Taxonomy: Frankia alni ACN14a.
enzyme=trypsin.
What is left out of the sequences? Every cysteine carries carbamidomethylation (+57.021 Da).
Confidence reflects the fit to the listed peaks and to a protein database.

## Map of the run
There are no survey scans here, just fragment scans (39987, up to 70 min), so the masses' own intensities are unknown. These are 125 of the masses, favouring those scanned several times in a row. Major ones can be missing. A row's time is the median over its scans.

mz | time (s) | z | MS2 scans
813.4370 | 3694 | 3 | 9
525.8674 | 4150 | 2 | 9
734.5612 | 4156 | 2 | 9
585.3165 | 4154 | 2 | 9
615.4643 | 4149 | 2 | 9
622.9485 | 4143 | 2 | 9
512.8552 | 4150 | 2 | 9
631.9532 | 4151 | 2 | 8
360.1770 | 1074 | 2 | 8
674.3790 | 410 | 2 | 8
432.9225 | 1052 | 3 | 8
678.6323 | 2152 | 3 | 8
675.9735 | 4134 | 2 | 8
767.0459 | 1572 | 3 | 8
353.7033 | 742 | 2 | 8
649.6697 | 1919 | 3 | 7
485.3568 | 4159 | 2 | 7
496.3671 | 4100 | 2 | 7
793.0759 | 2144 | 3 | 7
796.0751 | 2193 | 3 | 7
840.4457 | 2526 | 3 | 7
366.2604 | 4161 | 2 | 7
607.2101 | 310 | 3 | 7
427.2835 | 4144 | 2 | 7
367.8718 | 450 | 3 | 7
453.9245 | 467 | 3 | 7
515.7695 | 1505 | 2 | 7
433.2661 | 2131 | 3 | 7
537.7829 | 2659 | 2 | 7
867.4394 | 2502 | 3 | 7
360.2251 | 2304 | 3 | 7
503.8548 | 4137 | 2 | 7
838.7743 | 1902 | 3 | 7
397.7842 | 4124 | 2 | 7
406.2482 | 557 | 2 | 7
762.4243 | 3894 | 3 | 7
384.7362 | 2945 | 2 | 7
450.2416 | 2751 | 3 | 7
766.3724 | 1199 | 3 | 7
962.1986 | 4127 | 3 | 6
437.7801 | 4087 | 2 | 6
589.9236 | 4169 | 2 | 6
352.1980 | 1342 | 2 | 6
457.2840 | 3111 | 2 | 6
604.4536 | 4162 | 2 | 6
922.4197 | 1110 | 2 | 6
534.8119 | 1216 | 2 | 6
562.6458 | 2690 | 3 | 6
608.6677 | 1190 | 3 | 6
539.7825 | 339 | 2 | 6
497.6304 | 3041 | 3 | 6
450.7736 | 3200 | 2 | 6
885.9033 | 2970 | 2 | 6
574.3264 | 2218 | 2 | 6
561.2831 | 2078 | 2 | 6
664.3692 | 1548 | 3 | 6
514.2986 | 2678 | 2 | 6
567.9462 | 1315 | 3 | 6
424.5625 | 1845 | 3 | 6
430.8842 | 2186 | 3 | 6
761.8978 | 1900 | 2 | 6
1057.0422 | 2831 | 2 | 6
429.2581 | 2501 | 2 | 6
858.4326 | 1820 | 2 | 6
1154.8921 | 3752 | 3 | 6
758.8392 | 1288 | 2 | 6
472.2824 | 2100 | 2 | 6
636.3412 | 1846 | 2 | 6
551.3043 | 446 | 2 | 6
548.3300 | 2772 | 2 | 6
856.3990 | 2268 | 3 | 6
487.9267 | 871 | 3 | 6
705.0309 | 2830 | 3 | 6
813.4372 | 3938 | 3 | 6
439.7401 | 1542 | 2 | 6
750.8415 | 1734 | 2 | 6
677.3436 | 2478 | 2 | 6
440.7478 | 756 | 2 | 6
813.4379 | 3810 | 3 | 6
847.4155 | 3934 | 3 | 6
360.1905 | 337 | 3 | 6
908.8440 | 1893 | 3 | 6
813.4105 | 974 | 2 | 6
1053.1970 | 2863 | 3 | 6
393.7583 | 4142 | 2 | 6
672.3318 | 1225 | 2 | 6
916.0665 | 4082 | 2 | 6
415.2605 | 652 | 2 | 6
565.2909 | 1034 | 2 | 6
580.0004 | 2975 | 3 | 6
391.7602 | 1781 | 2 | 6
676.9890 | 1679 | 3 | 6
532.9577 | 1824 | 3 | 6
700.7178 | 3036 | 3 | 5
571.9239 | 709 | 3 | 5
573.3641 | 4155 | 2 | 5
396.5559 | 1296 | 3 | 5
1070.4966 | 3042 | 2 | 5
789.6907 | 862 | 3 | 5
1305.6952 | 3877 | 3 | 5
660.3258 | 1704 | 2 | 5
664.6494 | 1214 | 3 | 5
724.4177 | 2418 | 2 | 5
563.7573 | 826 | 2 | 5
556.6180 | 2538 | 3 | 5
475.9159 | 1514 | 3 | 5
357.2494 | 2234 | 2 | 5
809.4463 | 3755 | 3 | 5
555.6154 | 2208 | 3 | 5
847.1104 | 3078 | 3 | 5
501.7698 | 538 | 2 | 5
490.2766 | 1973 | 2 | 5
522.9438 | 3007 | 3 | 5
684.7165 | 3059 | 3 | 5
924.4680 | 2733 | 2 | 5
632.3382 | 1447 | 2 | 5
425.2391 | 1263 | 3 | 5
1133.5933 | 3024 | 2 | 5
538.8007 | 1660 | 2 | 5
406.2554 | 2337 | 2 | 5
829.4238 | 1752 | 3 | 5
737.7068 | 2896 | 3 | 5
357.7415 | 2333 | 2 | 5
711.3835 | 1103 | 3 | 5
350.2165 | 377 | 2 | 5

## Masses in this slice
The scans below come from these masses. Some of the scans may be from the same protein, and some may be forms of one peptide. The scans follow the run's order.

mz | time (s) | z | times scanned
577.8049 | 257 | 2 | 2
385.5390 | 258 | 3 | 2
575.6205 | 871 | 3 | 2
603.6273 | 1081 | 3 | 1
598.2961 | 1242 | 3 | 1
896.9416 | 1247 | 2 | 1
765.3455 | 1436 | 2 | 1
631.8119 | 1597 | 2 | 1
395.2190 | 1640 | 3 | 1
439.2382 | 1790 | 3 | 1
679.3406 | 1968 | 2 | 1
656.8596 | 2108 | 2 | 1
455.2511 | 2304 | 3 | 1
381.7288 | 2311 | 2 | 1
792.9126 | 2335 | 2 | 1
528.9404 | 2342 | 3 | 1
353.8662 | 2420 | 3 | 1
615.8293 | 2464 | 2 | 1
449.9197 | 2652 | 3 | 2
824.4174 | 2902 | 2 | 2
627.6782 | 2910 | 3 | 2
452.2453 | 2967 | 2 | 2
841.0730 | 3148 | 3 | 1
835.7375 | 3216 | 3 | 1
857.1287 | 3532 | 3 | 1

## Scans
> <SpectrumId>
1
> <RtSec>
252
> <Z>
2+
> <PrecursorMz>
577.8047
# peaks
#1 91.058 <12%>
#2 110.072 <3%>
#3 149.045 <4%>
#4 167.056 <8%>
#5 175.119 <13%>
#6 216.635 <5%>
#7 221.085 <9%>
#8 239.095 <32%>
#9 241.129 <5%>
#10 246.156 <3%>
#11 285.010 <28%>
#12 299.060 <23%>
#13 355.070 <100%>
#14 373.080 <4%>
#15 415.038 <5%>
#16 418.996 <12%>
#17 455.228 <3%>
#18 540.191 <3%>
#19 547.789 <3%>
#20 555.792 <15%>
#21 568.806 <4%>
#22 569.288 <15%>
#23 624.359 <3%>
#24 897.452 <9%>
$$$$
Top candidate: TRGSEQLHAR
Assignment confidence: high, 90%
Also possible: none
Peak annotations: 175.119 is y(1), 246.156 is y(2), 624.359 is y(5), 897.452 is y(8), 455.228 is b(8)²⁺, 241.129 is b(2)-NH3, 568.806 is precursor-H2O²⁺, 569.288 is precursor-NH3²⁺, 110.072 is H immonium

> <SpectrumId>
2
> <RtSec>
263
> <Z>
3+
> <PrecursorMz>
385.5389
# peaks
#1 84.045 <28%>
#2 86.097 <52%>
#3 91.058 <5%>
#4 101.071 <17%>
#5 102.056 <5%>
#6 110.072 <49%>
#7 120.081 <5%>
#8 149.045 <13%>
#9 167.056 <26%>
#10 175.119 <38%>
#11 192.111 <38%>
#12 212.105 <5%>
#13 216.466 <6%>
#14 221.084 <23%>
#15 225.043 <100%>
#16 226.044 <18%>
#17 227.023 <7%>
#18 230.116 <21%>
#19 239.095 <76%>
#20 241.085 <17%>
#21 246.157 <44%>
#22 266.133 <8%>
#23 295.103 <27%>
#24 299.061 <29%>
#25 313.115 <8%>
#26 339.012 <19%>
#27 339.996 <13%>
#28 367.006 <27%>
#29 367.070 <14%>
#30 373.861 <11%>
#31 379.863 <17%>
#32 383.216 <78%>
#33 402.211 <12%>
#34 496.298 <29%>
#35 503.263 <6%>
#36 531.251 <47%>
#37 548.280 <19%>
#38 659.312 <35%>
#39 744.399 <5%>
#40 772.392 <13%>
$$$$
Top candidate: TRGSEQLHAR
Assignment confidence: very high, 99%
Also possible: none
Peak annotations: 175.119 is y(1), 246.157 is y(2), 383.216 is y(3), 192.111 is y(3)²⁺, 496.298 is y(4), 402.211 is b(4), 531.251 is b(5), 266.133 is b(5)²⁺, 659.312 is b(6), 772.392 is b(7), 744.399 is a(7), 379.863 is precursor-NH3³⁺, 84.045 is E-H2O immonium, 86.097 is L/I immonium, 101.071 is Q immonium, 102.056 is E immonium, 110.072 is H immonium

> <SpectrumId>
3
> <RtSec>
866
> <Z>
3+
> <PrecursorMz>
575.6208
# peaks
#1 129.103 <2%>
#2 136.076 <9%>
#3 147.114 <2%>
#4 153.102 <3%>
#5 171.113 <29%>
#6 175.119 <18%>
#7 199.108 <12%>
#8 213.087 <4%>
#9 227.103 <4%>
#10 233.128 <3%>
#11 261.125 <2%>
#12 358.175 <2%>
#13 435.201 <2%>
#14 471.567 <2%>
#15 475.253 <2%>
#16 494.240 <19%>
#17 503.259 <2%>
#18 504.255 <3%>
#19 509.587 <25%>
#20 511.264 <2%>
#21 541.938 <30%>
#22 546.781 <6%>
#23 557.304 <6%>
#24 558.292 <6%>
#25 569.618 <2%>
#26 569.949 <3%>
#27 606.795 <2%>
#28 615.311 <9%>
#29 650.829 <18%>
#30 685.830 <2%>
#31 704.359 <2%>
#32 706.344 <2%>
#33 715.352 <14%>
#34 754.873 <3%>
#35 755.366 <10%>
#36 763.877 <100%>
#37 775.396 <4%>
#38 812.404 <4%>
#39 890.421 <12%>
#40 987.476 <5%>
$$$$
Top candidate: TPPEAHAAQQESFRR
Assignment confidence: very high, 99%
Also possible: none
Peak annotations: 175.119 is y(1), 511.264 is y(8)²⁺, 546.781 is y(9)²⁺, 615.311 is y(10)²⁺, 650.829 is y(11)²⁺, 715.352 is y(12)²⁺, 763.877 is y(13)²⁺, 509.587 is y(13)³⁺, 812.404 is y(14)²⁺, 541.938 is y(14)³⁺, 199.108 is b(2), 606.795 is y(10)-NH3²⁺, 706.344 is y(12)-H2O²⁺, 754.873 is y(13)-H2O²⁺, 755.366 is y(13)-NH3²⁺, 171.113 is a(2), 569.618 is precursor-H2O³⁺, 569.949 is precursor-NH3³⁺, 227.103 is PE internal, 435.201 is PEAH internal

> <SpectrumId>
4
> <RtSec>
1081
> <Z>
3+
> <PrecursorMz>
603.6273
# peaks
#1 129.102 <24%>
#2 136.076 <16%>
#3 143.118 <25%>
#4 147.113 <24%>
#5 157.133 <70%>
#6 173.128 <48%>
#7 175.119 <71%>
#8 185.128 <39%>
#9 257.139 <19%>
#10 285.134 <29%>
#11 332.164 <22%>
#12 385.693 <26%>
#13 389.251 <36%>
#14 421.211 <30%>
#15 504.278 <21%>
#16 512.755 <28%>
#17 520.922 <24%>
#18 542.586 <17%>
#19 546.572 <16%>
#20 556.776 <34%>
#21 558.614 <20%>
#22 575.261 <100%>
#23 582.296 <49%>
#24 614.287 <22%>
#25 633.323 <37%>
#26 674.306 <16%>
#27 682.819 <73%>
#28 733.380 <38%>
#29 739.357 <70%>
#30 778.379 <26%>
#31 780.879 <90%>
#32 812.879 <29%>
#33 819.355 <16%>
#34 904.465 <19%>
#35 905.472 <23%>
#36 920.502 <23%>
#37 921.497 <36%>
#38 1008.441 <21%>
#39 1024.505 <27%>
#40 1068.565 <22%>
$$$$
Top candidate: ALM[Oxidation]IHDRDAHEDTLR
Assignment confidence: very high, 99%
Also possible: none
Peak annotations: 175.119 is y(1), 389.251 is y(3), 504.278 is y(4), 633.323 is y(5), 385.693 is y(6)²⁺, 421.211 is y(7)²⁺, 556.776 is y(9)²⁺, 614.287 is y(10)²⁺, 682.819 is y(11)²⁺, 739.357 is y(12)²⁺, 812.879 is y(13)²⁺, 185.128 is b(2), 332.164 is b(3), 674.306 is y(11)-NH3²⁺, 780.879 is y(13)-CH4SO²⁺, 904.465 is b(8)-CH4SO, 157.133 is a(2), 582.296 is precursor-CH4SO³⁺

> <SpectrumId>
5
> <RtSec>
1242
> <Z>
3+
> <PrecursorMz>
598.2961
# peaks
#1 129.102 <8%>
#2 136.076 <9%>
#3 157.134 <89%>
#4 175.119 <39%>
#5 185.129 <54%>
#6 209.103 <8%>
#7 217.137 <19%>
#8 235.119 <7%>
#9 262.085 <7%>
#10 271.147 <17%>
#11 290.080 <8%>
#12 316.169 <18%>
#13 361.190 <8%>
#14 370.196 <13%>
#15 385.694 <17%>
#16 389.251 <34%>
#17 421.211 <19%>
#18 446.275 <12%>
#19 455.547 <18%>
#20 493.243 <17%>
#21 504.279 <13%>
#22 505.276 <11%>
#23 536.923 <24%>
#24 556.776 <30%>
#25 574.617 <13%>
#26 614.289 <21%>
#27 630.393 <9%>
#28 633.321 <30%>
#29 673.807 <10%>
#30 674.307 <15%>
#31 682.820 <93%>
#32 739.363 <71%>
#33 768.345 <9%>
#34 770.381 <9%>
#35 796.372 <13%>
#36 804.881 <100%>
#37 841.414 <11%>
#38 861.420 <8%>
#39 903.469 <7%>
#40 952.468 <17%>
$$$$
Relative to scan 4, the neutral mass is about 15.99 Da lighter. Recurring here: scan 4's y(4), y(5), y(6)²⁺, y(7)²⁺, y(9)²⁺, y(10)²⁺, y(11)²⁺ and y(12)²⁺. Shifted by that mass, divided by the ion's charge: scan 4's b(3) to 316.169, y(13)²⁺ to 804.881.
Top candidate: ALMIHDRDAHEDTLR
Assignment confidence: very high, 99%
Also possible: none
Peak annotations: 175.119 is y(1), 389.251 is y(3), 504.279 is y(4), 633.321 is y(5), 770.381 is y(6), 385.694 is y(6)²⁺, 841.414 is y(7), 421.211 is y(7)²⁺, 556.776 is y(9)²⁺, 614.289 is y(10)²⁺, 682.820 is y(11)²⁺, 739.363 is y(12)²⁺, 493.243 is y(12)³⁺, 804.881 is y(13)²⁺, 536.923 is y(13)³⁺, 861.420 is y(14)²⁺, 574.617 is y(14)³⁺, 185.129 is b(2), 316.169 is b(3), 952.468 is b(8), 673.807 is y(11)-H2O²⁺, 674.307 is y(11)-NH3²⁺, 796.372 is y(13)-NH3²⁺, 157.134 is a(2), 209.103 is AH internal

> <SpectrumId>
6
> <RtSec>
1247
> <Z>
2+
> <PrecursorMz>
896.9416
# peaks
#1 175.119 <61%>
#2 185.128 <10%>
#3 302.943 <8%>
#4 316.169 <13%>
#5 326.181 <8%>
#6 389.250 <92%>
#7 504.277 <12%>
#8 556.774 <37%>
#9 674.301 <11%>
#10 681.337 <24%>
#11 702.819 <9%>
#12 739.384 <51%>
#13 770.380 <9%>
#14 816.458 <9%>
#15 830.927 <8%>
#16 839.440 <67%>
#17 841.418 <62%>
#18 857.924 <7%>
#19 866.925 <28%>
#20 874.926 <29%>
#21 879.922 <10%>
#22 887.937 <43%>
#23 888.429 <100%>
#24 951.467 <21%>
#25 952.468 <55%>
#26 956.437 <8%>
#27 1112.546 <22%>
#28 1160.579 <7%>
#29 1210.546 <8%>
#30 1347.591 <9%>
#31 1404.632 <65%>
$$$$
The same neutral mass as scan 5, in a different charge state and at about the same time. Recurring here: scan 5's b(3), b(8), y(1), y(3), y(4), y(6), y(7) and y(9)²⁺.
Top candidate: ALMIHDRDAHEDTLR
Assignment confidence: very high, 99%
Also possible: none
Peak annotations: 175.119 is y(1), 389.250 is y(3), 504.277 is y(4), 770.380 is y(6), 841.418 is y(7), 956.437 is y(8), 1112.546 is y(9), 556.774 is y(9)²⁺, 185.128 is b(2), 316.169 is b(3), 681.337 is b(6), 952.468 is b(8), 1404.632 is b(12), 702.819 is b(12)²⁺, 1210.546 is y(10)-NH3, 1347.591 is y(11)-NH3, 674.301 is y(11)-NH3²⁺, 887.937 is precursor-H2O²⁺, 888.429 is precursor-NH3²⁺

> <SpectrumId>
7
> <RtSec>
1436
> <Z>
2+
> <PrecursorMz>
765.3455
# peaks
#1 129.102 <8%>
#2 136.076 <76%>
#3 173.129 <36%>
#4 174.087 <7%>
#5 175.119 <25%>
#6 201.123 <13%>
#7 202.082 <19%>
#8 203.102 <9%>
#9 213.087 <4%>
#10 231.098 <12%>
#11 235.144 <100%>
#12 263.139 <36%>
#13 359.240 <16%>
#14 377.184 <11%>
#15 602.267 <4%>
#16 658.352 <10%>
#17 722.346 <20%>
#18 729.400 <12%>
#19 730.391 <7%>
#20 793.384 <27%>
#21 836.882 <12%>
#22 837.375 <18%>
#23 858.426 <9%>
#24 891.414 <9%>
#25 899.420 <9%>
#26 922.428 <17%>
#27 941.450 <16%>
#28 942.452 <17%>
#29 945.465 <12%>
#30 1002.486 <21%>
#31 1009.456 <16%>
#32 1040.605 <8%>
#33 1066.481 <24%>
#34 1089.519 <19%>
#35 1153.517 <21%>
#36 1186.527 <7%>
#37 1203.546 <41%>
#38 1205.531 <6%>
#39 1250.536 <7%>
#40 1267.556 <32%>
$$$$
Top candidate: YVNSGSEATM[Oxidation]DAIR
Assignment confidence: very high, 99%
Also possible: none
Peak annotations: 175.119 is y(1), 359.240 is y(3), 722.346 is y(6), 793.384 is y(7), 922.428 is y(8), 1009.456 is y(9), 1066.481 is y(10), 1153.517 is y(11), 1267.556 is y(12), 263.139 is b(2), 377.184 is b(3), 658.352 is y(6)-CH4SO, 858.426 is y(8)-CH4SO, 945.465 is y(9)-CH4SO, 1002.486 is y(10)-CH4SO, 1089.519 is y(11)-CH4SO, 1250.536 is y(12)-NH3, 235.144 is a(2), 174.087 is NS-CO internal, 202.082 is NS internal, 136.076 is Y immonium

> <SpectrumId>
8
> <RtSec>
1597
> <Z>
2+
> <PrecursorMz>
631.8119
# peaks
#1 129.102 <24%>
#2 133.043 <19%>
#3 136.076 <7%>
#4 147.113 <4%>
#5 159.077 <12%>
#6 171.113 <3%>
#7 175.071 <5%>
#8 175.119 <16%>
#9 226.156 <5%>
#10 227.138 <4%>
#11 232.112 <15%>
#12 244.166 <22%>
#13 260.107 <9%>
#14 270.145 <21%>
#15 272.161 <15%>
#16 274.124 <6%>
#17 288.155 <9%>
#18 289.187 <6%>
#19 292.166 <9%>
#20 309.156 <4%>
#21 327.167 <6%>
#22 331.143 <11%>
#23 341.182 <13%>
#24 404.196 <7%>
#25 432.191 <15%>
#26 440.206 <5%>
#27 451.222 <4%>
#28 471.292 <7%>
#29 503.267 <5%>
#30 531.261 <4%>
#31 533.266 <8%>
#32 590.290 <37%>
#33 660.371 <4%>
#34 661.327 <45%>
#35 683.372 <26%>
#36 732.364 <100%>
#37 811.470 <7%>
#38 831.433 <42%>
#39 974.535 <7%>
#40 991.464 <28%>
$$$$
Top candidate: TGLCVAAGGATER
Assignment confidence: very high, 99%
Also possible: none
Peak annotations: 175.119 is y(1), 533.266 is y(5), 590.290 is y(6), 661.327 is y(7), 732.364 is y(8), 831.433 is y(9), 991.464 is y(10), 159.077 is b(2), 272.161 is b(3), 432.191 is b(4), 531.261 is b(5), 244.166 is a(3), 404.196 is a(4), 503.267 is a(5), 171.113 is GL internal, 232.112 is CV-CO internal, 260.107 is CV internal, 274.124 is LC internal, 331.143 is GLC internal, 133.043 is C(cam) immonium
Further peaks fit a co-eluting peptide: SSLYKPDLNPK/2 at m/z 631.34, with 147.113 is y(1), 175.071 is b(2), 288.155 is b(3), 451.222 is b(4), 471.292 is y(4), 683.372 is y(6), 811.470 is y(7), 974.535 is y(8)

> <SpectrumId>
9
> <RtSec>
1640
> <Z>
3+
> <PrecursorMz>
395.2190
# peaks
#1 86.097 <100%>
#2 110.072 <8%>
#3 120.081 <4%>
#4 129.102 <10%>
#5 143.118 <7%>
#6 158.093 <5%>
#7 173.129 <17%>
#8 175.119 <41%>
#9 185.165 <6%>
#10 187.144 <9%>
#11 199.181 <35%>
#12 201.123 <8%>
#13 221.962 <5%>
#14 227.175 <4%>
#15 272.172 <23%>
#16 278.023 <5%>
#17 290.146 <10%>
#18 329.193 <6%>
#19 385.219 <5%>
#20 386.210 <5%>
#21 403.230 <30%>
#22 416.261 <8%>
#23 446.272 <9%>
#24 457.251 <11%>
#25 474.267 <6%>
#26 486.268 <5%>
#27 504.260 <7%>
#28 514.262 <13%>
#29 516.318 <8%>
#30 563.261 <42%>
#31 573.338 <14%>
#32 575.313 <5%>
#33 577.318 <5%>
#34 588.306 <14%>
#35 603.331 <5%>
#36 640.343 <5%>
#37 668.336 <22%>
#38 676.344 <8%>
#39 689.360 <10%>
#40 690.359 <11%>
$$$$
Top candidate: IRDEPGLLDR
Assignment confidence: very high, 99%
Also possible: none
Peak annotations: 175.119 is y(1), 290.146 is y(2), 403.230 is y(3), 516.318 is y(4), 573.338 is y(5), 385.219 is b(3), 514.262 is b(4), 668.336 is b(6), 158.093 is y(1)-NH3, 486.268 is a(4), 640.343 is a(6), 199.181 is LL-CO internal, 227.175 is LL internal, 86.097 is L/I immonium

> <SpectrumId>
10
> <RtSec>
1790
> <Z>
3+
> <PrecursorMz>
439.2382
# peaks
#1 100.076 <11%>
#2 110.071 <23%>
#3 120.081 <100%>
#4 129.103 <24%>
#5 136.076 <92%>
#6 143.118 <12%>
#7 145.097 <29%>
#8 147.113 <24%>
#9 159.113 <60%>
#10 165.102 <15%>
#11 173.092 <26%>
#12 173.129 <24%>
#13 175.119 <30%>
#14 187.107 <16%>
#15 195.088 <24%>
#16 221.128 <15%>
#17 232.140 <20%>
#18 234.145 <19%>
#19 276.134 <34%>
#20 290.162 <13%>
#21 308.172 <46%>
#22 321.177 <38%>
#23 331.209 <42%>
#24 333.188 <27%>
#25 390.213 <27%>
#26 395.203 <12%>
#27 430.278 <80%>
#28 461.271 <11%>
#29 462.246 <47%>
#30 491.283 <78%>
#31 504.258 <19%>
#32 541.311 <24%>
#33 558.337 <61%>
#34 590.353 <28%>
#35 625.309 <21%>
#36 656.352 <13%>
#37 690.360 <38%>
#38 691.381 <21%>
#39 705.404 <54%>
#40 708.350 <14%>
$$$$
Top candidate: HGIPGYTVGISSK
Assignment confidence: very high, 99%
Also possible: none
Peak annotations: 147.113 is y(1), 234.145 is y(2), 321.177 is y(3), 491.283 is y(5), 590.353 is y(6), 195.088 is b(2), 308.172 is b(3), 462.246 is b(5), 625.309 is b(6), 129.103 is y(1)-H2O, 290.162 is b(3)-H2O, 708.350 is b(7)-H2O, 110.071 is H immonium, 136.076 is Y immonium

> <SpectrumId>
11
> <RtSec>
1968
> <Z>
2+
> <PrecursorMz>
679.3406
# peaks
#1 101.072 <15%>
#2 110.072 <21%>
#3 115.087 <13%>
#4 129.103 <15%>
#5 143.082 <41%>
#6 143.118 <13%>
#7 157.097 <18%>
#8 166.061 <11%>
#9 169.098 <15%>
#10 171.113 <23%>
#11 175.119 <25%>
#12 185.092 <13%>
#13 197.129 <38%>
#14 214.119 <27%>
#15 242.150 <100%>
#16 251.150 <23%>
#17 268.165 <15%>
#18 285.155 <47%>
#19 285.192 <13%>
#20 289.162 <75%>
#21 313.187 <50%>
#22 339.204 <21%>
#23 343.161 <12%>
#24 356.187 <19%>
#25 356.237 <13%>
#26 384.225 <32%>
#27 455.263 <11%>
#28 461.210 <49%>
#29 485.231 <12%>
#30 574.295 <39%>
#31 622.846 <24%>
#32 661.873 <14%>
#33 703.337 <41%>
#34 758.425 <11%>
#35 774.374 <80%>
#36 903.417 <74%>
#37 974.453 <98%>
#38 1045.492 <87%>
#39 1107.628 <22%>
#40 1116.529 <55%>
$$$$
Top candidate: AAVAAAEAELGDGGR
Assignment confidence: very high, 99%
Also possible: none
Peak annotations: 175.119 is y(1), 289.162 is y(3), 461.210 is y(5), 574.295 is y(6), 703.337 is y(7), 774.374 is y(8), 903.417 is y(9), 974.453 is y(10), 1045.492 is y(11), 1116.529 is y(12), 143.082 is b(2), 242.150 is b(3), 313.187 is b(4), 384.225 is b(5), 455.263 is b(6), 115.087 is a(2), 285.192 is a(4), 143.118 is AV-CO internal, 171.113 is AV internal, 214.119 is AAA internal, 343.161 is AAAE internal

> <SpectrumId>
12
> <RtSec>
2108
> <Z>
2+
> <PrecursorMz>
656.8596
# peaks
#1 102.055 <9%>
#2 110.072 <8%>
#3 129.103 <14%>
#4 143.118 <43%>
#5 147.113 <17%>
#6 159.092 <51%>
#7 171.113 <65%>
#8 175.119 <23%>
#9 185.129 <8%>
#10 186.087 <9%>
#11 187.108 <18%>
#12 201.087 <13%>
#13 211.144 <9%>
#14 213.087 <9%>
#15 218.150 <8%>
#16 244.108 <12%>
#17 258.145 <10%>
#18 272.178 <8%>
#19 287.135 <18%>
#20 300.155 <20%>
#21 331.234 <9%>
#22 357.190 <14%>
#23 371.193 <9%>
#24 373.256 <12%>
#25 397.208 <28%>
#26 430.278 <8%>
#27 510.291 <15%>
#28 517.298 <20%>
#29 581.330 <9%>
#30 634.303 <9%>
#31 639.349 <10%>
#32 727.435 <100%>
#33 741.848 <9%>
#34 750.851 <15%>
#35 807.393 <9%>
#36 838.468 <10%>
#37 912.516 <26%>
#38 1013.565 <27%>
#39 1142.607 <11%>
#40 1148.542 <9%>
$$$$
Top candidate: VAETGQPLGELAK
Assignment confidence: very high, 99%
Also possible: none
Peak annotations: 147.113 is y(1), 218.150 is y(2), 331.234 is y(3), 517.298 is y(5), 727.435 is y(7), 912.516 is y(9), 1013.565 is y(10), 1142.607 is y(11), 171.113 is b(2), 300.155 is b(3), 129.103 is y(1)-H2O, 838.468 is y(8)-NH3, 143.118 is a(2), 185.129 is LA internal, 186.087 is GQ internal, 201.087 is AE internal, 211.144 is PL internal, 287.135 is TGQ internal, 371.193 is GELA internal, 397.208 is PLGE internal, 510.291 is PLGEL internal, 581.330 is PLGELA internal, 102.055 is E immonium

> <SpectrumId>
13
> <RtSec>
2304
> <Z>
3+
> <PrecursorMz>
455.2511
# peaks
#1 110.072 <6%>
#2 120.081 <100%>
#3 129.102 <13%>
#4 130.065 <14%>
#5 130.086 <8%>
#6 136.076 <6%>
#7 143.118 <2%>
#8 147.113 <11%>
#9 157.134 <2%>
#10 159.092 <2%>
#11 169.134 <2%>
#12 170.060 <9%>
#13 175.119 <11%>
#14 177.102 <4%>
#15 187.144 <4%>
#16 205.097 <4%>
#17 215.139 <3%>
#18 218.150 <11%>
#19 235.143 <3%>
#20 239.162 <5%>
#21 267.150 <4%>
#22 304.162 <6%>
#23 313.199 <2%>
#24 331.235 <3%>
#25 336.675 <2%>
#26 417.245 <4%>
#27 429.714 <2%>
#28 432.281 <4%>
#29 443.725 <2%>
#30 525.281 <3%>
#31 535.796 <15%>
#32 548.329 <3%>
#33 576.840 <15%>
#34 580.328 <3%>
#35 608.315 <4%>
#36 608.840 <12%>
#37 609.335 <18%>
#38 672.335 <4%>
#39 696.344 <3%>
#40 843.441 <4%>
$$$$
Top candidate: FGVRPDM[Oxidation]ITLAK
Assignment confidence: very high, 99%
Also possible: none
Peak annotations: 147.113 is y(1), 218.150 is y(2), 331.235 is y(3), 432.281 is y(4), 580.328 is y(10)²⁺, 608.840 is y(11)²⁺, 205.097 is b(2), 304.162 is b(3), 336.675 is b(6)²⁺, 129.102 is y(1)-H2O, 130.086 is y(1)-NH3, 548.329 is y(10)-CH4SO²⁺, 576.840 is y(11)-CH4SO²⁺, 177.102 is a(2), 187.144 is IT-CO internal, 215.139 is IT internal, 313.199 is GVR internal, 120.081 is F immonium

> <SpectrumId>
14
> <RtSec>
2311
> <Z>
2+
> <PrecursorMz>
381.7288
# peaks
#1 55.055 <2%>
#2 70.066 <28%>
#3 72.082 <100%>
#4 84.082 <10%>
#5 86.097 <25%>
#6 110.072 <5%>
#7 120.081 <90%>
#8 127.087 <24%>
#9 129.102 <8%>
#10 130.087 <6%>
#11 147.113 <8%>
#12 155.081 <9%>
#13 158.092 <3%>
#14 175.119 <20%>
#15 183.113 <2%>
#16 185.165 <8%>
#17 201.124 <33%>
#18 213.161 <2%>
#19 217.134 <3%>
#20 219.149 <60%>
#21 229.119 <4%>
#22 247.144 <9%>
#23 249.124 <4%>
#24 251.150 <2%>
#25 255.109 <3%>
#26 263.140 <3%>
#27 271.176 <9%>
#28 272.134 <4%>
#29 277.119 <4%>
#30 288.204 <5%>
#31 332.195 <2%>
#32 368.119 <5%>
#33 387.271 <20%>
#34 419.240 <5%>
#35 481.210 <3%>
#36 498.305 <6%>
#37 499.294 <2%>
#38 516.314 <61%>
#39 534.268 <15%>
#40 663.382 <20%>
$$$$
Top candidate: VFAAGGLK
Assignment confidence: low, 45%
Also possible: none
Peak annotations: 147.113 is y(1), 516.314 is y(6), 663.382 is y(7), 332.195 is y(7)²⁺, 247.144 is b(2), 129.102 is y(1)-H2O, 130.087 is y(1)-NH3, 219.149 is a(2), 72.082 is V immonium, 84.082 is K-NH3 immonium, 86.097 is L/I immonium, 120.081 is F immonium

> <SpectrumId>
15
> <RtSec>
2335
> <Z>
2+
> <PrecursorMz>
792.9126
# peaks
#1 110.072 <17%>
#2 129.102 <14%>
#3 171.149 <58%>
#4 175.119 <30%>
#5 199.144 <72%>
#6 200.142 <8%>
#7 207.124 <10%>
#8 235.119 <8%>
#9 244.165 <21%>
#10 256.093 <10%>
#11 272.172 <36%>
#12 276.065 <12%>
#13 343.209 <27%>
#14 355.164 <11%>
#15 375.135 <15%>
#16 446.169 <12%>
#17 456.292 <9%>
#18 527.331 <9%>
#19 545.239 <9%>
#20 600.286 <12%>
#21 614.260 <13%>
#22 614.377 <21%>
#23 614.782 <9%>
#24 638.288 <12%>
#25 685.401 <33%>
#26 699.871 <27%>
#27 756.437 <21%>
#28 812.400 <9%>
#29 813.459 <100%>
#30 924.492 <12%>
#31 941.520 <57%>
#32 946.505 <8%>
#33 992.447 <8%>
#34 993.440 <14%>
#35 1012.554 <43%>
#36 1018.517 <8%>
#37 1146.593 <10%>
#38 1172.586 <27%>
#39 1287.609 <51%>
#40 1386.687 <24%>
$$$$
Top candidate: VVVDCAQGAASALAPR
Assignment confidence: very high, 99%
Also possible: none
Peak annotations: 175.119 is y(1), 272.172 is y(2), 343.209 is y(3), 456.292 is y(4), 527.331 is y(5), 685.401 is y(7), 756.437 is y(8), 813.459 is y(9), 941.520 is y(10), 1012.554 is y(11), 1172.586 is y(12), 1287.609 is y(13), 1386.687 is y(14), 199.144 is b(2), 924.492 is y(10)-NH3, 171.149 is a(2), 276.065 is DC internal, 375.135 is VDC internal, 446.169 is VDCA internal

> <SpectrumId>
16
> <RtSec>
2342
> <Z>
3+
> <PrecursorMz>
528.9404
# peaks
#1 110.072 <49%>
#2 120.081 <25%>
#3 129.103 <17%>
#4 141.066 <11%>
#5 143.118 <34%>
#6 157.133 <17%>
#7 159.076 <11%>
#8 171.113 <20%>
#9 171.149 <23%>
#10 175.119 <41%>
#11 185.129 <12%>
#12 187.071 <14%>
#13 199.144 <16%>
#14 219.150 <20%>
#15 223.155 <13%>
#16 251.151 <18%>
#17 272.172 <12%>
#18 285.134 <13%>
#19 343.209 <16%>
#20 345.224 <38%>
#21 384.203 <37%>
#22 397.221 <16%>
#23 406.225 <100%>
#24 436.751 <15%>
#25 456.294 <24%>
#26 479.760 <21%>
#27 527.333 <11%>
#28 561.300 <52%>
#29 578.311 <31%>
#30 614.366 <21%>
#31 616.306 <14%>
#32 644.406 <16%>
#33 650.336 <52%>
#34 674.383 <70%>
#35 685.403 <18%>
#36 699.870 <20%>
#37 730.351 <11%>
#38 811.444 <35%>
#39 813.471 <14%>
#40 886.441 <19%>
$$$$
Same neutral mass as scan 15, in a different charge state and at about the same time. The peaks in common include that scan's b(2), y(1), y(2), y(3), y(4), y(5), y(7) and y(9).
Top candidate: VVVDCAQGAASALAPR
Assignment confidence: high, 90%
Also possible: none
Peak annotations: 175.119 is y(1), 272.172 is y(2), 343.209 is y(3), 456.294 is y(4), 527.333 is y(5), 614.366 is y(6), 685.403 is y(7), 813.471 is y(9), 199.144 is b(2), 171.149 is a(2)
Further peaks fit a co-eluting peptide: VFHLTDLGR/2 at m/z 529.29, with 345.224 is y(3), 384.203 is b(3), 561.300 is y(5), 674.383 is y(6), 811.444 is y(7)

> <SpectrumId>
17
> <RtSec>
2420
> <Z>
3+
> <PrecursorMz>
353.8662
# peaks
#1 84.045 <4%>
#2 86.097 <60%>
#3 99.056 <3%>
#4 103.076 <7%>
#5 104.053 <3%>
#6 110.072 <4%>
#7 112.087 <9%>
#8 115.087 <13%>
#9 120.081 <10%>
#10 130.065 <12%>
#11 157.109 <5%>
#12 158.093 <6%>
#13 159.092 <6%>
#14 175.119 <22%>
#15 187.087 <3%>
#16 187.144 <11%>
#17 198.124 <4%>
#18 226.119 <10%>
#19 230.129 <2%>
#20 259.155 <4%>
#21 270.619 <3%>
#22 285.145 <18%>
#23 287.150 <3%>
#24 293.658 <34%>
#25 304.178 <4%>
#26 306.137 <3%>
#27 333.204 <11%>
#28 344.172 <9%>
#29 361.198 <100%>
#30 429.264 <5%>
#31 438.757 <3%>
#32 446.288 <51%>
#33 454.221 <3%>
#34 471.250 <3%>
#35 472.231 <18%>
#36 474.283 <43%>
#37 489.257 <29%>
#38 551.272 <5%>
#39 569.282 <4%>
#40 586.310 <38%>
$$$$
Top candidate: RFGLPQWR
Assignment confidence: very high, 99%
Also possible: none
Peak annotations: 175.119 is y(1), 489.257 is y(3), 586.310 is y(4), 293.658 is y(4)²⁺, 304.178 is b(2), 361.198 is b(3), 474.283 is b(4), 157.109 is y(1)-H2O, 158.093 is y(1)-NH3, 471.250 is y(3)-H2O, 472.231 is y(3)-NH3, 569.282 is y(4)-NH3, 285.145 is y(4)-NH3²⁺, 287.150 is b(2)-NH3, 344.172 is b(3)-NH3, 333.204 is a(3), 446.288 is a(4), 198.124 is PQ-CO internal, 226.119 is PQ internal, 84.045 is Q-NH3 immonium, 86.097 is L/I immonium, 112.087 is R-NH3 immonium, 120.081 is F immonium, 159.092 is W immonium

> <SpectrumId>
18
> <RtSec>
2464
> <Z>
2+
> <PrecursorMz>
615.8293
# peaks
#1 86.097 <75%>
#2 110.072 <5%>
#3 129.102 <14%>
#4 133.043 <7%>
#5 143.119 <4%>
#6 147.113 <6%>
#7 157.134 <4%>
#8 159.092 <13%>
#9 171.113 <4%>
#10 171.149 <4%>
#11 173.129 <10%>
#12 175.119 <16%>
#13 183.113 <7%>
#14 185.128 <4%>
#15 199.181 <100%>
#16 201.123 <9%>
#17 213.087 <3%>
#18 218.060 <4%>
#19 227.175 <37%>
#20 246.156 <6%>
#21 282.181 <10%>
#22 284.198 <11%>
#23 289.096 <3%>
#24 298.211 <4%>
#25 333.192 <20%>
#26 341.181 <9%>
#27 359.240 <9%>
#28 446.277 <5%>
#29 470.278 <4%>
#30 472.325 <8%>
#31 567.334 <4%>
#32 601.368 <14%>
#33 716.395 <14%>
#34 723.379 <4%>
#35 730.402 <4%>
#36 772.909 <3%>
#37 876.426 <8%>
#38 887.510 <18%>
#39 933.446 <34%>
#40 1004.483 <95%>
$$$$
Top candidate: LIAGCDEILAR
Assignment confidence: very high, 99%
Also possible: none
Peak annotations: 175.119 is y(1), 246.156 is y(2), 359.240 is y(3), 472.325 is y(4), 601.368 is y(5), 716.395 is y(6), 876.426 is y(7), 933.446 is y(8), 1004.483 is y(9), 227.175 is b(2), 298.211 is b(3), 199.181 is a(2), 157.134 is IA-CO internal, 185.128 is IA internal, 218.060 is GC internal, 289.096 is AGC internal, 86.097 is L/I immonium, 133.043 is C(cam) immonium

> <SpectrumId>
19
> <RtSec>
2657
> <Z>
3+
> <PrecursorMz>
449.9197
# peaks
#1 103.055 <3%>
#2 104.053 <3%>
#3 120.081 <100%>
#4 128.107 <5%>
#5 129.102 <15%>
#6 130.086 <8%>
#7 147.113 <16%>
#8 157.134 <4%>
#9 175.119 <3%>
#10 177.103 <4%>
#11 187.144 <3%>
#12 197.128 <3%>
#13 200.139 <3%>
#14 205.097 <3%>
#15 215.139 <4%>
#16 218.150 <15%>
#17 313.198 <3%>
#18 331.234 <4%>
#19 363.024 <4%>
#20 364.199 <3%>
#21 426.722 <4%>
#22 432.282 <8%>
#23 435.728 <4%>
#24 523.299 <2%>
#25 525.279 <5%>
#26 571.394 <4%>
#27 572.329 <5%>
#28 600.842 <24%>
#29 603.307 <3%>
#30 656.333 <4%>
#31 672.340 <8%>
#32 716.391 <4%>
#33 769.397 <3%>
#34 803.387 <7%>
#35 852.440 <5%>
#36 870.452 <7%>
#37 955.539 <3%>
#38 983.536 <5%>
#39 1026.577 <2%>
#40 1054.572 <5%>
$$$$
Relative to scan 13, the neutral mass is about 15.99 Da lighter. Recurring here: that scan's b(2), y(1), y(2), y(3) and y(4). Moved by the same mass, divided by the ion's charge: scan 13's y(10)²⁺ to 572.329, y(11)²⁺ to 600.842.
Top candidate: FGVRPDMITLAK
Assignment confidence: very high, 99%
Also possible: none
Peak annotations: 147.113 is y(1), 218.150 is y(2), 331.234 is y(3), 432.282 is y(4), 572.329 is y(10)²⁺, 600.842 is y(11)²⁺, 205.097 is b(2), 672.340 is b(6), 803.387 is b(7), 129.102 is y(1)-H2O, 130.086 is y(1)-NH3, 200.139 is y(2)-H2O, 1026.577 is y(9)-H2O, 177.103 is a(2), 187.144 is IT-CO internal, 197.128 is IT-H2O internal, 215.139 is IT internal, 313.198 is GVR internal, 104.053 is M immonium, 120.081 is F immonium

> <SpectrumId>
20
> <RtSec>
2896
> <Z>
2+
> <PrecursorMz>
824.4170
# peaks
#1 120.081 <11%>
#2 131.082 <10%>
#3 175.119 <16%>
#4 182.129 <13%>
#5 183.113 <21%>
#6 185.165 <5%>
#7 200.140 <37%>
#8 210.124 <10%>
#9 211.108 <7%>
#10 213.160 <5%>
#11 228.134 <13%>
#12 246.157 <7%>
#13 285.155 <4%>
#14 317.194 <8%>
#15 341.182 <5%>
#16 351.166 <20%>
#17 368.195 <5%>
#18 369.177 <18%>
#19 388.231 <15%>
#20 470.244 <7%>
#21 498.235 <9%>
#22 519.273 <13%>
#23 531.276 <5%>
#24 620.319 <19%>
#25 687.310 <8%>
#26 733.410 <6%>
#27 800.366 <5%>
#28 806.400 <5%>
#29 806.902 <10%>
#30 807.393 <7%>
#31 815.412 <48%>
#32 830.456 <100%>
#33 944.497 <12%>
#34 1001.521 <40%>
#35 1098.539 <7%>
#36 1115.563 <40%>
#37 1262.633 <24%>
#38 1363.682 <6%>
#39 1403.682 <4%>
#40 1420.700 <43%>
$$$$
Top candidate: QVGTFNGNPLTMAAAR
Assignment confidence: very high, 99%
Also possible: none
Peak annotations: 175.119 is y(1), 246.157 is y(2), 317.194 is y(3), 388.231 is y(4), 519.273 is y(5), 620.319 is y(6), 733.410 is y(7), 830.456 is y(8), 944.497 is y(9), 1001.521 is y(10), 1115.563 is y(11), 1262.633 is y(12), 1363.682 is y(13), 1420.700 is y(14), 228.134 is b(2), 285.155 is b(3), 1098.539 is y(11)-NH3, 1403.682 is y(14)-NH3, 210.124 is b(2)-H2O, 211.108 is b(2)-NH3, 368.195 is b(4)-H2O, 369.177 is b(4)-NH3, 687.310 is b(7)-NH3, 800.366 is b(8)-H2O, 200.140 is a(2), 815.412 is precursor-H2O²⁺, 120.081 is F immonium

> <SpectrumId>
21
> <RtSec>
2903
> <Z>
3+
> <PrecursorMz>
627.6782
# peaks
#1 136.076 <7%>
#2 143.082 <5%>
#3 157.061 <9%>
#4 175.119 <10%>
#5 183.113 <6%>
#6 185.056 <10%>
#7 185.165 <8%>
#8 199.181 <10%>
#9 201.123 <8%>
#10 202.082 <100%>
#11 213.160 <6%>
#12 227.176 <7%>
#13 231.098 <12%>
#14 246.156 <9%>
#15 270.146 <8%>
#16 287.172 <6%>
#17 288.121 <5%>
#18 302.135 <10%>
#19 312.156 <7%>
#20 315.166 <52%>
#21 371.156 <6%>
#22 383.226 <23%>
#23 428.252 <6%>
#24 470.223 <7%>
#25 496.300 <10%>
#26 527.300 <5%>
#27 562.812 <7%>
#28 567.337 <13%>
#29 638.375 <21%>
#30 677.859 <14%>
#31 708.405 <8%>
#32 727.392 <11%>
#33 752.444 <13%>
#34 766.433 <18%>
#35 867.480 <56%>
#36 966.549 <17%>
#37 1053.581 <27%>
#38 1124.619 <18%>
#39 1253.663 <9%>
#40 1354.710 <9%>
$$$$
Top candidate: SNLIVTEASVTQAALHAR
Assignment confidence: very high, 99%
Also possible: none
Peak annotations: 175.119 is y(1), 246.156 is y(2), 496.300 is y(4), 567.337 is y(5), 638.375 is y(6), 766.433 is y(7), 867.480 is y(8), 966.549 is y(9), 1053.581 is y(10), 1124.619 is y(11), 562.812 is y(11)²⁺, 1253.663 is y(12), 1354.710 is y(13), 677.859 is y(13)²⁺, 727.392 is y(14)²⁺, 202.082 is b(2), 315.166 is b(3), 428.252 is b(4), 185.056 is b(2)-NH3, 287.172 is a(3), 143.082 is AA internal, 183.113 is VT-H2O internal, 185.165 is IV-CO internal, 199.181 is LI-CO internal, 201.123 is VT internal, 213.160 is IV internal, 227.176 is LI internal, 231.098 is TE internal, 288.121 is EAS internal, 302.135 is TEA internal

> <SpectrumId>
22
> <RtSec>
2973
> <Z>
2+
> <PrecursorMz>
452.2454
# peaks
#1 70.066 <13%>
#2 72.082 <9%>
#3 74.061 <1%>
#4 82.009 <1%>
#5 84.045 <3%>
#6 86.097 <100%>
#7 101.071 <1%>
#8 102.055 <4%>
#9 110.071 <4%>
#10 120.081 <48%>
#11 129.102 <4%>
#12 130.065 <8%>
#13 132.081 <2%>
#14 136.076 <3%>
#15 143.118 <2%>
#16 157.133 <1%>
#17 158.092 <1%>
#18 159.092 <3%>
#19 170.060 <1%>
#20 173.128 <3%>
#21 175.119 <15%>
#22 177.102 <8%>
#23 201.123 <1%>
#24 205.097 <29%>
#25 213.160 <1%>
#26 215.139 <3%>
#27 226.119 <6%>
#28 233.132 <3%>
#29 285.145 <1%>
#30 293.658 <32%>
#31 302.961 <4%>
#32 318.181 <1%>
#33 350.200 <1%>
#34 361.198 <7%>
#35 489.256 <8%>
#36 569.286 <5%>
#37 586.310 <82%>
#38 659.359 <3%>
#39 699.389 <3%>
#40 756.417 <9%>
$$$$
Compared with scan 17, the neutral mass is about 156.10 Da lighter. Shared peaks include that scan's y(1), y(3), y(4) and y(4)²⁺. Moved by the same mass: scan 17's b(3) to 205.097 (b(2) here), b(4) to 318.181 (b(3) here).
Top candidate: FGLPQWR
Assignment confidence: very high, 99%
Also possible: none
Peak annotations: 175.119 is y(1), 361.198 is y(2), 489.256 is y(3), 586.310 is y(4), 293.658 is y(4)²⁺, 699.389 is y(5), 350.200 is y(5)²⁺, 756.417 is y(6), 205.097 is b(2), 318.181 is b(3), 158.092 is y(1)-NH3, 569.286 is y(4)-NH3, 285.145 is y(4)-NH3²⁺, 177.102 is a(2), 226.119 is PQ internal, 70.066 is P immonium, 84.045 is Q-NH3 immonium, 86.097 is L/I immonium, 101.071 is Q immonium, 120.081 is F immonium, 159.092 is W immonium

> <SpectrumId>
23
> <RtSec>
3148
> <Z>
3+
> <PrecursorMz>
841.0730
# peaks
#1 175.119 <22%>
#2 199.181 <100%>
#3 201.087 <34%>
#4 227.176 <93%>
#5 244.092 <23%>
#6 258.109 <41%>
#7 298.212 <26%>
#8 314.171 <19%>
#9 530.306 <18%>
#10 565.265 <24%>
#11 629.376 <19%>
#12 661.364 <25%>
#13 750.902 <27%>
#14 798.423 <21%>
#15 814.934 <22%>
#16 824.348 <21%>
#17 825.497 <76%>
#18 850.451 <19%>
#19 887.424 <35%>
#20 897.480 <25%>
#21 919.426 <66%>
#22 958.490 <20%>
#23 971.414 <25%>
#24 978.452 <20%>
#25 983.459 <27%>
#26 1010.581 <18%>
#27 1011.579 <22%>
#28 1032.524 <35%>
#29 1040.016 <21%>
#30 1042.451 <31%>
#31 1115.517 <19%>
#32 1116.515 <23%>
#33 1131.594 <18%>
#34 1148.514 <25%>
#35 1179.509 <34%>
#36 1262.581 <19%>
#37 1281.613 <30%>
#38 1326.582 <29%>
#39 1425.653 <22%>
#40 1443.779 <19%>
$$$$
Top candidate: ILAEEGAPDTVVFHAFSGDAEM[Oxidation]AK
Assignment confidence: high, 90%
Also possible: none
Peak annotations: 565.265 is y(5), 824.348 is y(8), 971.414 is y(9), 1042.451 is y(10), 1179.509 is y(11), 1326.582 is y(12), 1425.653 is y(13), 919.426 is y(17)²⁺, 983.459 is y(19)²⁺, 227.176 is b(2), 298.212 is b(3), 978.452 is y(10)-CH4SO, 1115.517 is y(11)-CH4SO, 1262.581 is y(12)-CH4SO, 887.424 is y(17)-CH4SO²⁺, 199.181 is a(2), 201.087 is AE internal, 244.092 is GDA internal, 314.171 is LAE internal, 1116.515 is y(11)-CH4SO isotope
Further peaks fit a co-eluting peptide: GAELAYTDAGAGPLTVYAHGLTQSR/3 at m/z 840.42, with 175.119 is y(1), 258.109 is b(3), 661.364 is y(6), 798.423 is y(7), 1032.524 is y(9), 1131.594 is y(10)

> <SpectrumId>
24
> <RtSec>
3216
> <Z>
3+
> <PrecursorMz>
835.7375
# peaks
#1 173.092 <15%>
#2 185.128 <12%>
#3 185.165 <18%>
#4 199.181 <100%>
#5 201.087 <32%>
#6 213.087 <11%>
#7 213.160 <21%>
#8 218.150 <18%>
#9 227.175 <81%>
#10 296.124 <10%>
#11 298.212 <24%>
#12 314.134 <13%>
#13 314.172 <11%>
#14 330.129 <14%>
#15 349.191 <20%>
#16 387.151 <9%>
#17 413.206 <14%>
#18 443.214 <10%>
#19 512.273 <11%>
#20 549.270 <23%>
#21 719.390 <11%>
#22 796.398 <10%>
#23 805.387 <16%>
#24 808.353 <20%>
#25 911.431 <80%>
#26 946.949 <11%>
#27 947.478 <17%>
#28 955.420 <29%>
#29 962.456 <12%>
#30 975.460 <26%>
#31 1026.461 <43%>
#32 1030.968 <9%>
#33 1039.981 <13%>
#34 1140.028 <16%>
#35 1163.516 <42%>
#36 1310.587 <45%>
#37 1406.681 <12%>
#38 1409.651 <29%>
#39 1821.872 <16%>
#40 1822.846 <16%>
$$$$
Compared with scan 23, the neutral mass is about 16.01 Da lighter. Shared peaks include scan 23's b(2) and b(3). Moved by the same mass: scan 23's y(5) to 549.270, y(8) to 808.353, y(9) to 955.420, y(10) to 1026.461, y(11) to 1163.516.
Top candidate: ILAEEGAPDTVVFHAFSGDAEMAK
Assignment confidence: very high, 99%
Also possible: none
Peak annotations: 218.150 is y(2), 349.191 is y(3), 549.270 is y(5), 808.353 is y(8), 955.420 is y(9), 1026.461 is y(10), 1163.516 is y(11), 1310.587 is y(12), 1409.651 is y(13), 805.387 is y(15)²⁺, 911.431 is y(17)²⁺, 946.949 is y(18)²⁺, 975.460 is y(19)²⁺, 1039.981 is y(20)²⁺, 1140.028 is y(22)²⁺, 227.175 is b(2), 298.212 is b(3), 1030.968 is y(20)-H2O²⁺, 199.181 is a(2), 173.092 is AE-CO internal, 185.128 is LA internal, 201.087 is AE internal, 213.087 is PD internal, 296.124 is PDT-H2O internal, 314.134 is PDT internal, 314.172 is LAE internal, 330.129 is AEE internal, 387.151 is AEEG internal, 413.206 is PDTV internal, 443.214 is LAEE internal, 512.273 is PDTVV internal

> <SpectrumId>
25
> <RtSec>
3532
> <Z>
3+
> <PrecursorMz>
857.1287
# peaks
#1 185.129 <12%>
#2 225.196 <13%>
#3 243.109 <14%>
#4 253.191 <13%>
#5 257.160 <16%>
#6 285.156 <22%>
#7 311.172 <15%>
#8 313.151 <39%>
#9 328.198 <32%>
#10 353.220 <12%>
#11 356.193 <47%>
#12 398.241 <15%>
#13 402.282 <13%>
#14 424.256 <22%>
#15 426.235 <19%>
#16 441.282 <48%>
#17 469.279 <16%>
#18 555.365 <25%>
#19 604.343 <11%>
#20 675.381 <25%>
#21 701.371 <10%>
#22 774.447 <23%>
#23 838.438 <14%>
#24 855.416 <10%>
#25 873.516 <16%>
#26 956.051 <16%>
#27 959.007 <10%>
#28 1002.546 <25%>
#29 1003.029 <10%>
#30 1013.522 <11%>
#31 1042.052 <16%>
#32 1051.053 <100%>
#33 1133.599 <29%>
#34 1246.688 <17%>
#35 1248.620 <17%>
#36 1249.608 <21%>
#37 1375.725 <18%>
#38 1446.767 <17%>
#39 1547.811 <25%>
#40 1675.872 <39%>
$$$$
Top candidate: ALGGGLPSGAIGATAEIMEVVASDRVK
Assignment confidence: very high, 99%
Also possible: none
Peak annotations: 402.282 is y(3), 604.343 is y(5), 675.381 is y(6), 774.447 is y(7), 873.516 is y(8), 1133.599 is y(10), 1246.688 is y(11), 1375.725 is y(12), 1446.767 is y(13), 1547.811 is y(14), 1675.872 is y(16), 838.438 is y(16)²⁺, 959.007 is y(19)²⁺, 1051.053 is y(21)²⁺, 185.129 is b(2), 356.193 is b(5), 469.279 is b(6), 1042.052 is y(21)-H2O²⁺, 328.198 is a(5), 441.282 is a(6), 285.156 is LGGG internal, 313.151 is PSGA internal, 426.235 is PSGAI internal

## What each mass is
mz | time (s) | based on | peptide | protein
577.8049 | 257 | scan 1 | TRGSEQLHAR | Glutamate-1-semialdehyde aminotransferase (Aminomutase), PLP-dependent (Q0RD26)
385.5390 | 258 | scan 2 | TRGSEQLHAR | Glutamate-1-semialdehyde aminotransferase (Aminomutase), PLP-dependent (Q0RD26)
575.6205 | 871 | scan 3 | TPPEAHAAQQESFRR | Uncharacterized protein (Q0RCB8)
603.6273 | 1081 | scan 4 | ALM[Oxidation]IHDRDAHEDTLR | Uncharacterized protein (Q0RCB8)
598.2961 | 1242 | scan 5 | ALMIHDRDAHEDTLR | Uncharacterized protein (Q0RCB8)
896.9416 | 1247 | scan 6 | ALMIHDRDAHEDTLR | Uncharacterized protein (Q0RCB8)
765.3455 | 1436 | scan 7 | YVNSGSEATM[Oxidation]DAIR | Glutamate-1-semialdehyde aminotransferase (Aminomutase), PLP-dependent (Q0RD26)
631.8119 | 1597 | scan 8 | TGLCVAAGGATER | Glutamate-1-semialdehyde aminotransferase (Aminomutase), PLP-dependent (Q0RD26)
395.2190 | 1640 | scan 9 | IRDEPGLLDR | glmM
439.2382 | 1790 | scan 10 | HGIPGYTVGISSK | Glutamate-1-semialdehyde aminotransferase (Aminomutase), PLP-dependent (Q0RD26)
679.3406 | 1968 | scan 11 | AAVAAAEAELGDGGR | glmM
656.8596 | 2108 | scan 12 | VAETGQPLGELAK | glmM
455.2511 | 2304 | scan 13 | FGVRPDM[Oxidation]ITLAK | Glutamate-1-semialdehyde aminotransferase (Aminomutase), PLP-dependent (Q0RD26)
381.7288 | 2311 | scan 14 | VFAAGGLK (only a guess) | glmM, if the peptide is right
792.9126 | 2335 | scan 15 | VVVDCAQGAASALAPR | glmM
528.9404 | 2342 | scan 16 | VVVDCAQGAASALAPR | glmM
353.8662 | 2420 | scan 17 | RFGLPQWR | Glutamate-1-semialdehyde aminotransferase (Aminomutase), PLP-dependent (Q0RD26)
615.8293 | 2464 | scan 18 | LIAGCDEILAR | Glutamate-1-semialdehyde aminotransferase (Aminomutase), PLP-dependent (Q0RD26)
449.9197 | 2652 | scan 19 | FGVRPDMITLAK | Glutamate-1-semialdehyde aminotransferase (Aminomutase), PLP-dependent (Q0RD26)
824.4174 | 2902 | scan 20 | QVGTFNGNPLTMAAAR | Glutamate-1-semialdehyde aminotransferase (Aminomutase), PLP-dependent (Q0RD26)
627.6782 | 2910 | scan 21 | SNLIVTEASVTQAALHAR | Glutamate-1-semialdehyde aminotransferase (Aminomutase), PLP-dependent (Q0RD26)
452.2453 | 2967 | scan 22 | FGLPQWR | Glutamate-1-semialdehyde aminotransferase (Aminomutase), PLP-dependent (Q0RD26)
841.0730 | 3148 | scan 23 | ILAEEGAPDTVVFHAFSGDAEM[Oxidation]AK | Uncharacterized protein (Q0RCB8)
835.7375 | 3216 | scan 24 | ILAEEGAPDTVVFHAFSGDAEMAK | Uncharacterized protein (Q0RCB8)
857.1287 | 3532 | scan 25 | ALGGGLPSGAIGATAEIMEVVASDRVK | Glutamate-1-semialdehyde aminotransferase (Aminomutase), PLP-dependent (Q0RD26)

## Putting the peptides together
- Scans 1, 2, 7, 8, 10, 13, 17, 18, 19, 20, 21, 22 and 25: 11 peptides of Glutamate-1-semialdehyde aminotransferase (Aminomutase), PLP-dependent (FRAAL6024, Q0RD26). These scans cover residues 2-19, 35-44, 133-154, 281-348 and 370-393 of its 467 residues.
- Scans 3, 4, 5, 6, 23 and 24: 3 peptides of Uncharacterized protein (FRAAL6286, Q0RCB8). These scans cover residues 100-114 and 125-163 of its 255 residues.
- Scans 9, 11, 12, 15 and 16: 4 peptides of Phosphoglucosamine mutase (glmM, Q0RRN7). These scans cover residues 155-164, 182-197, 358-370 and 398-412 of its 455 residues. Scan 14 may belong here too.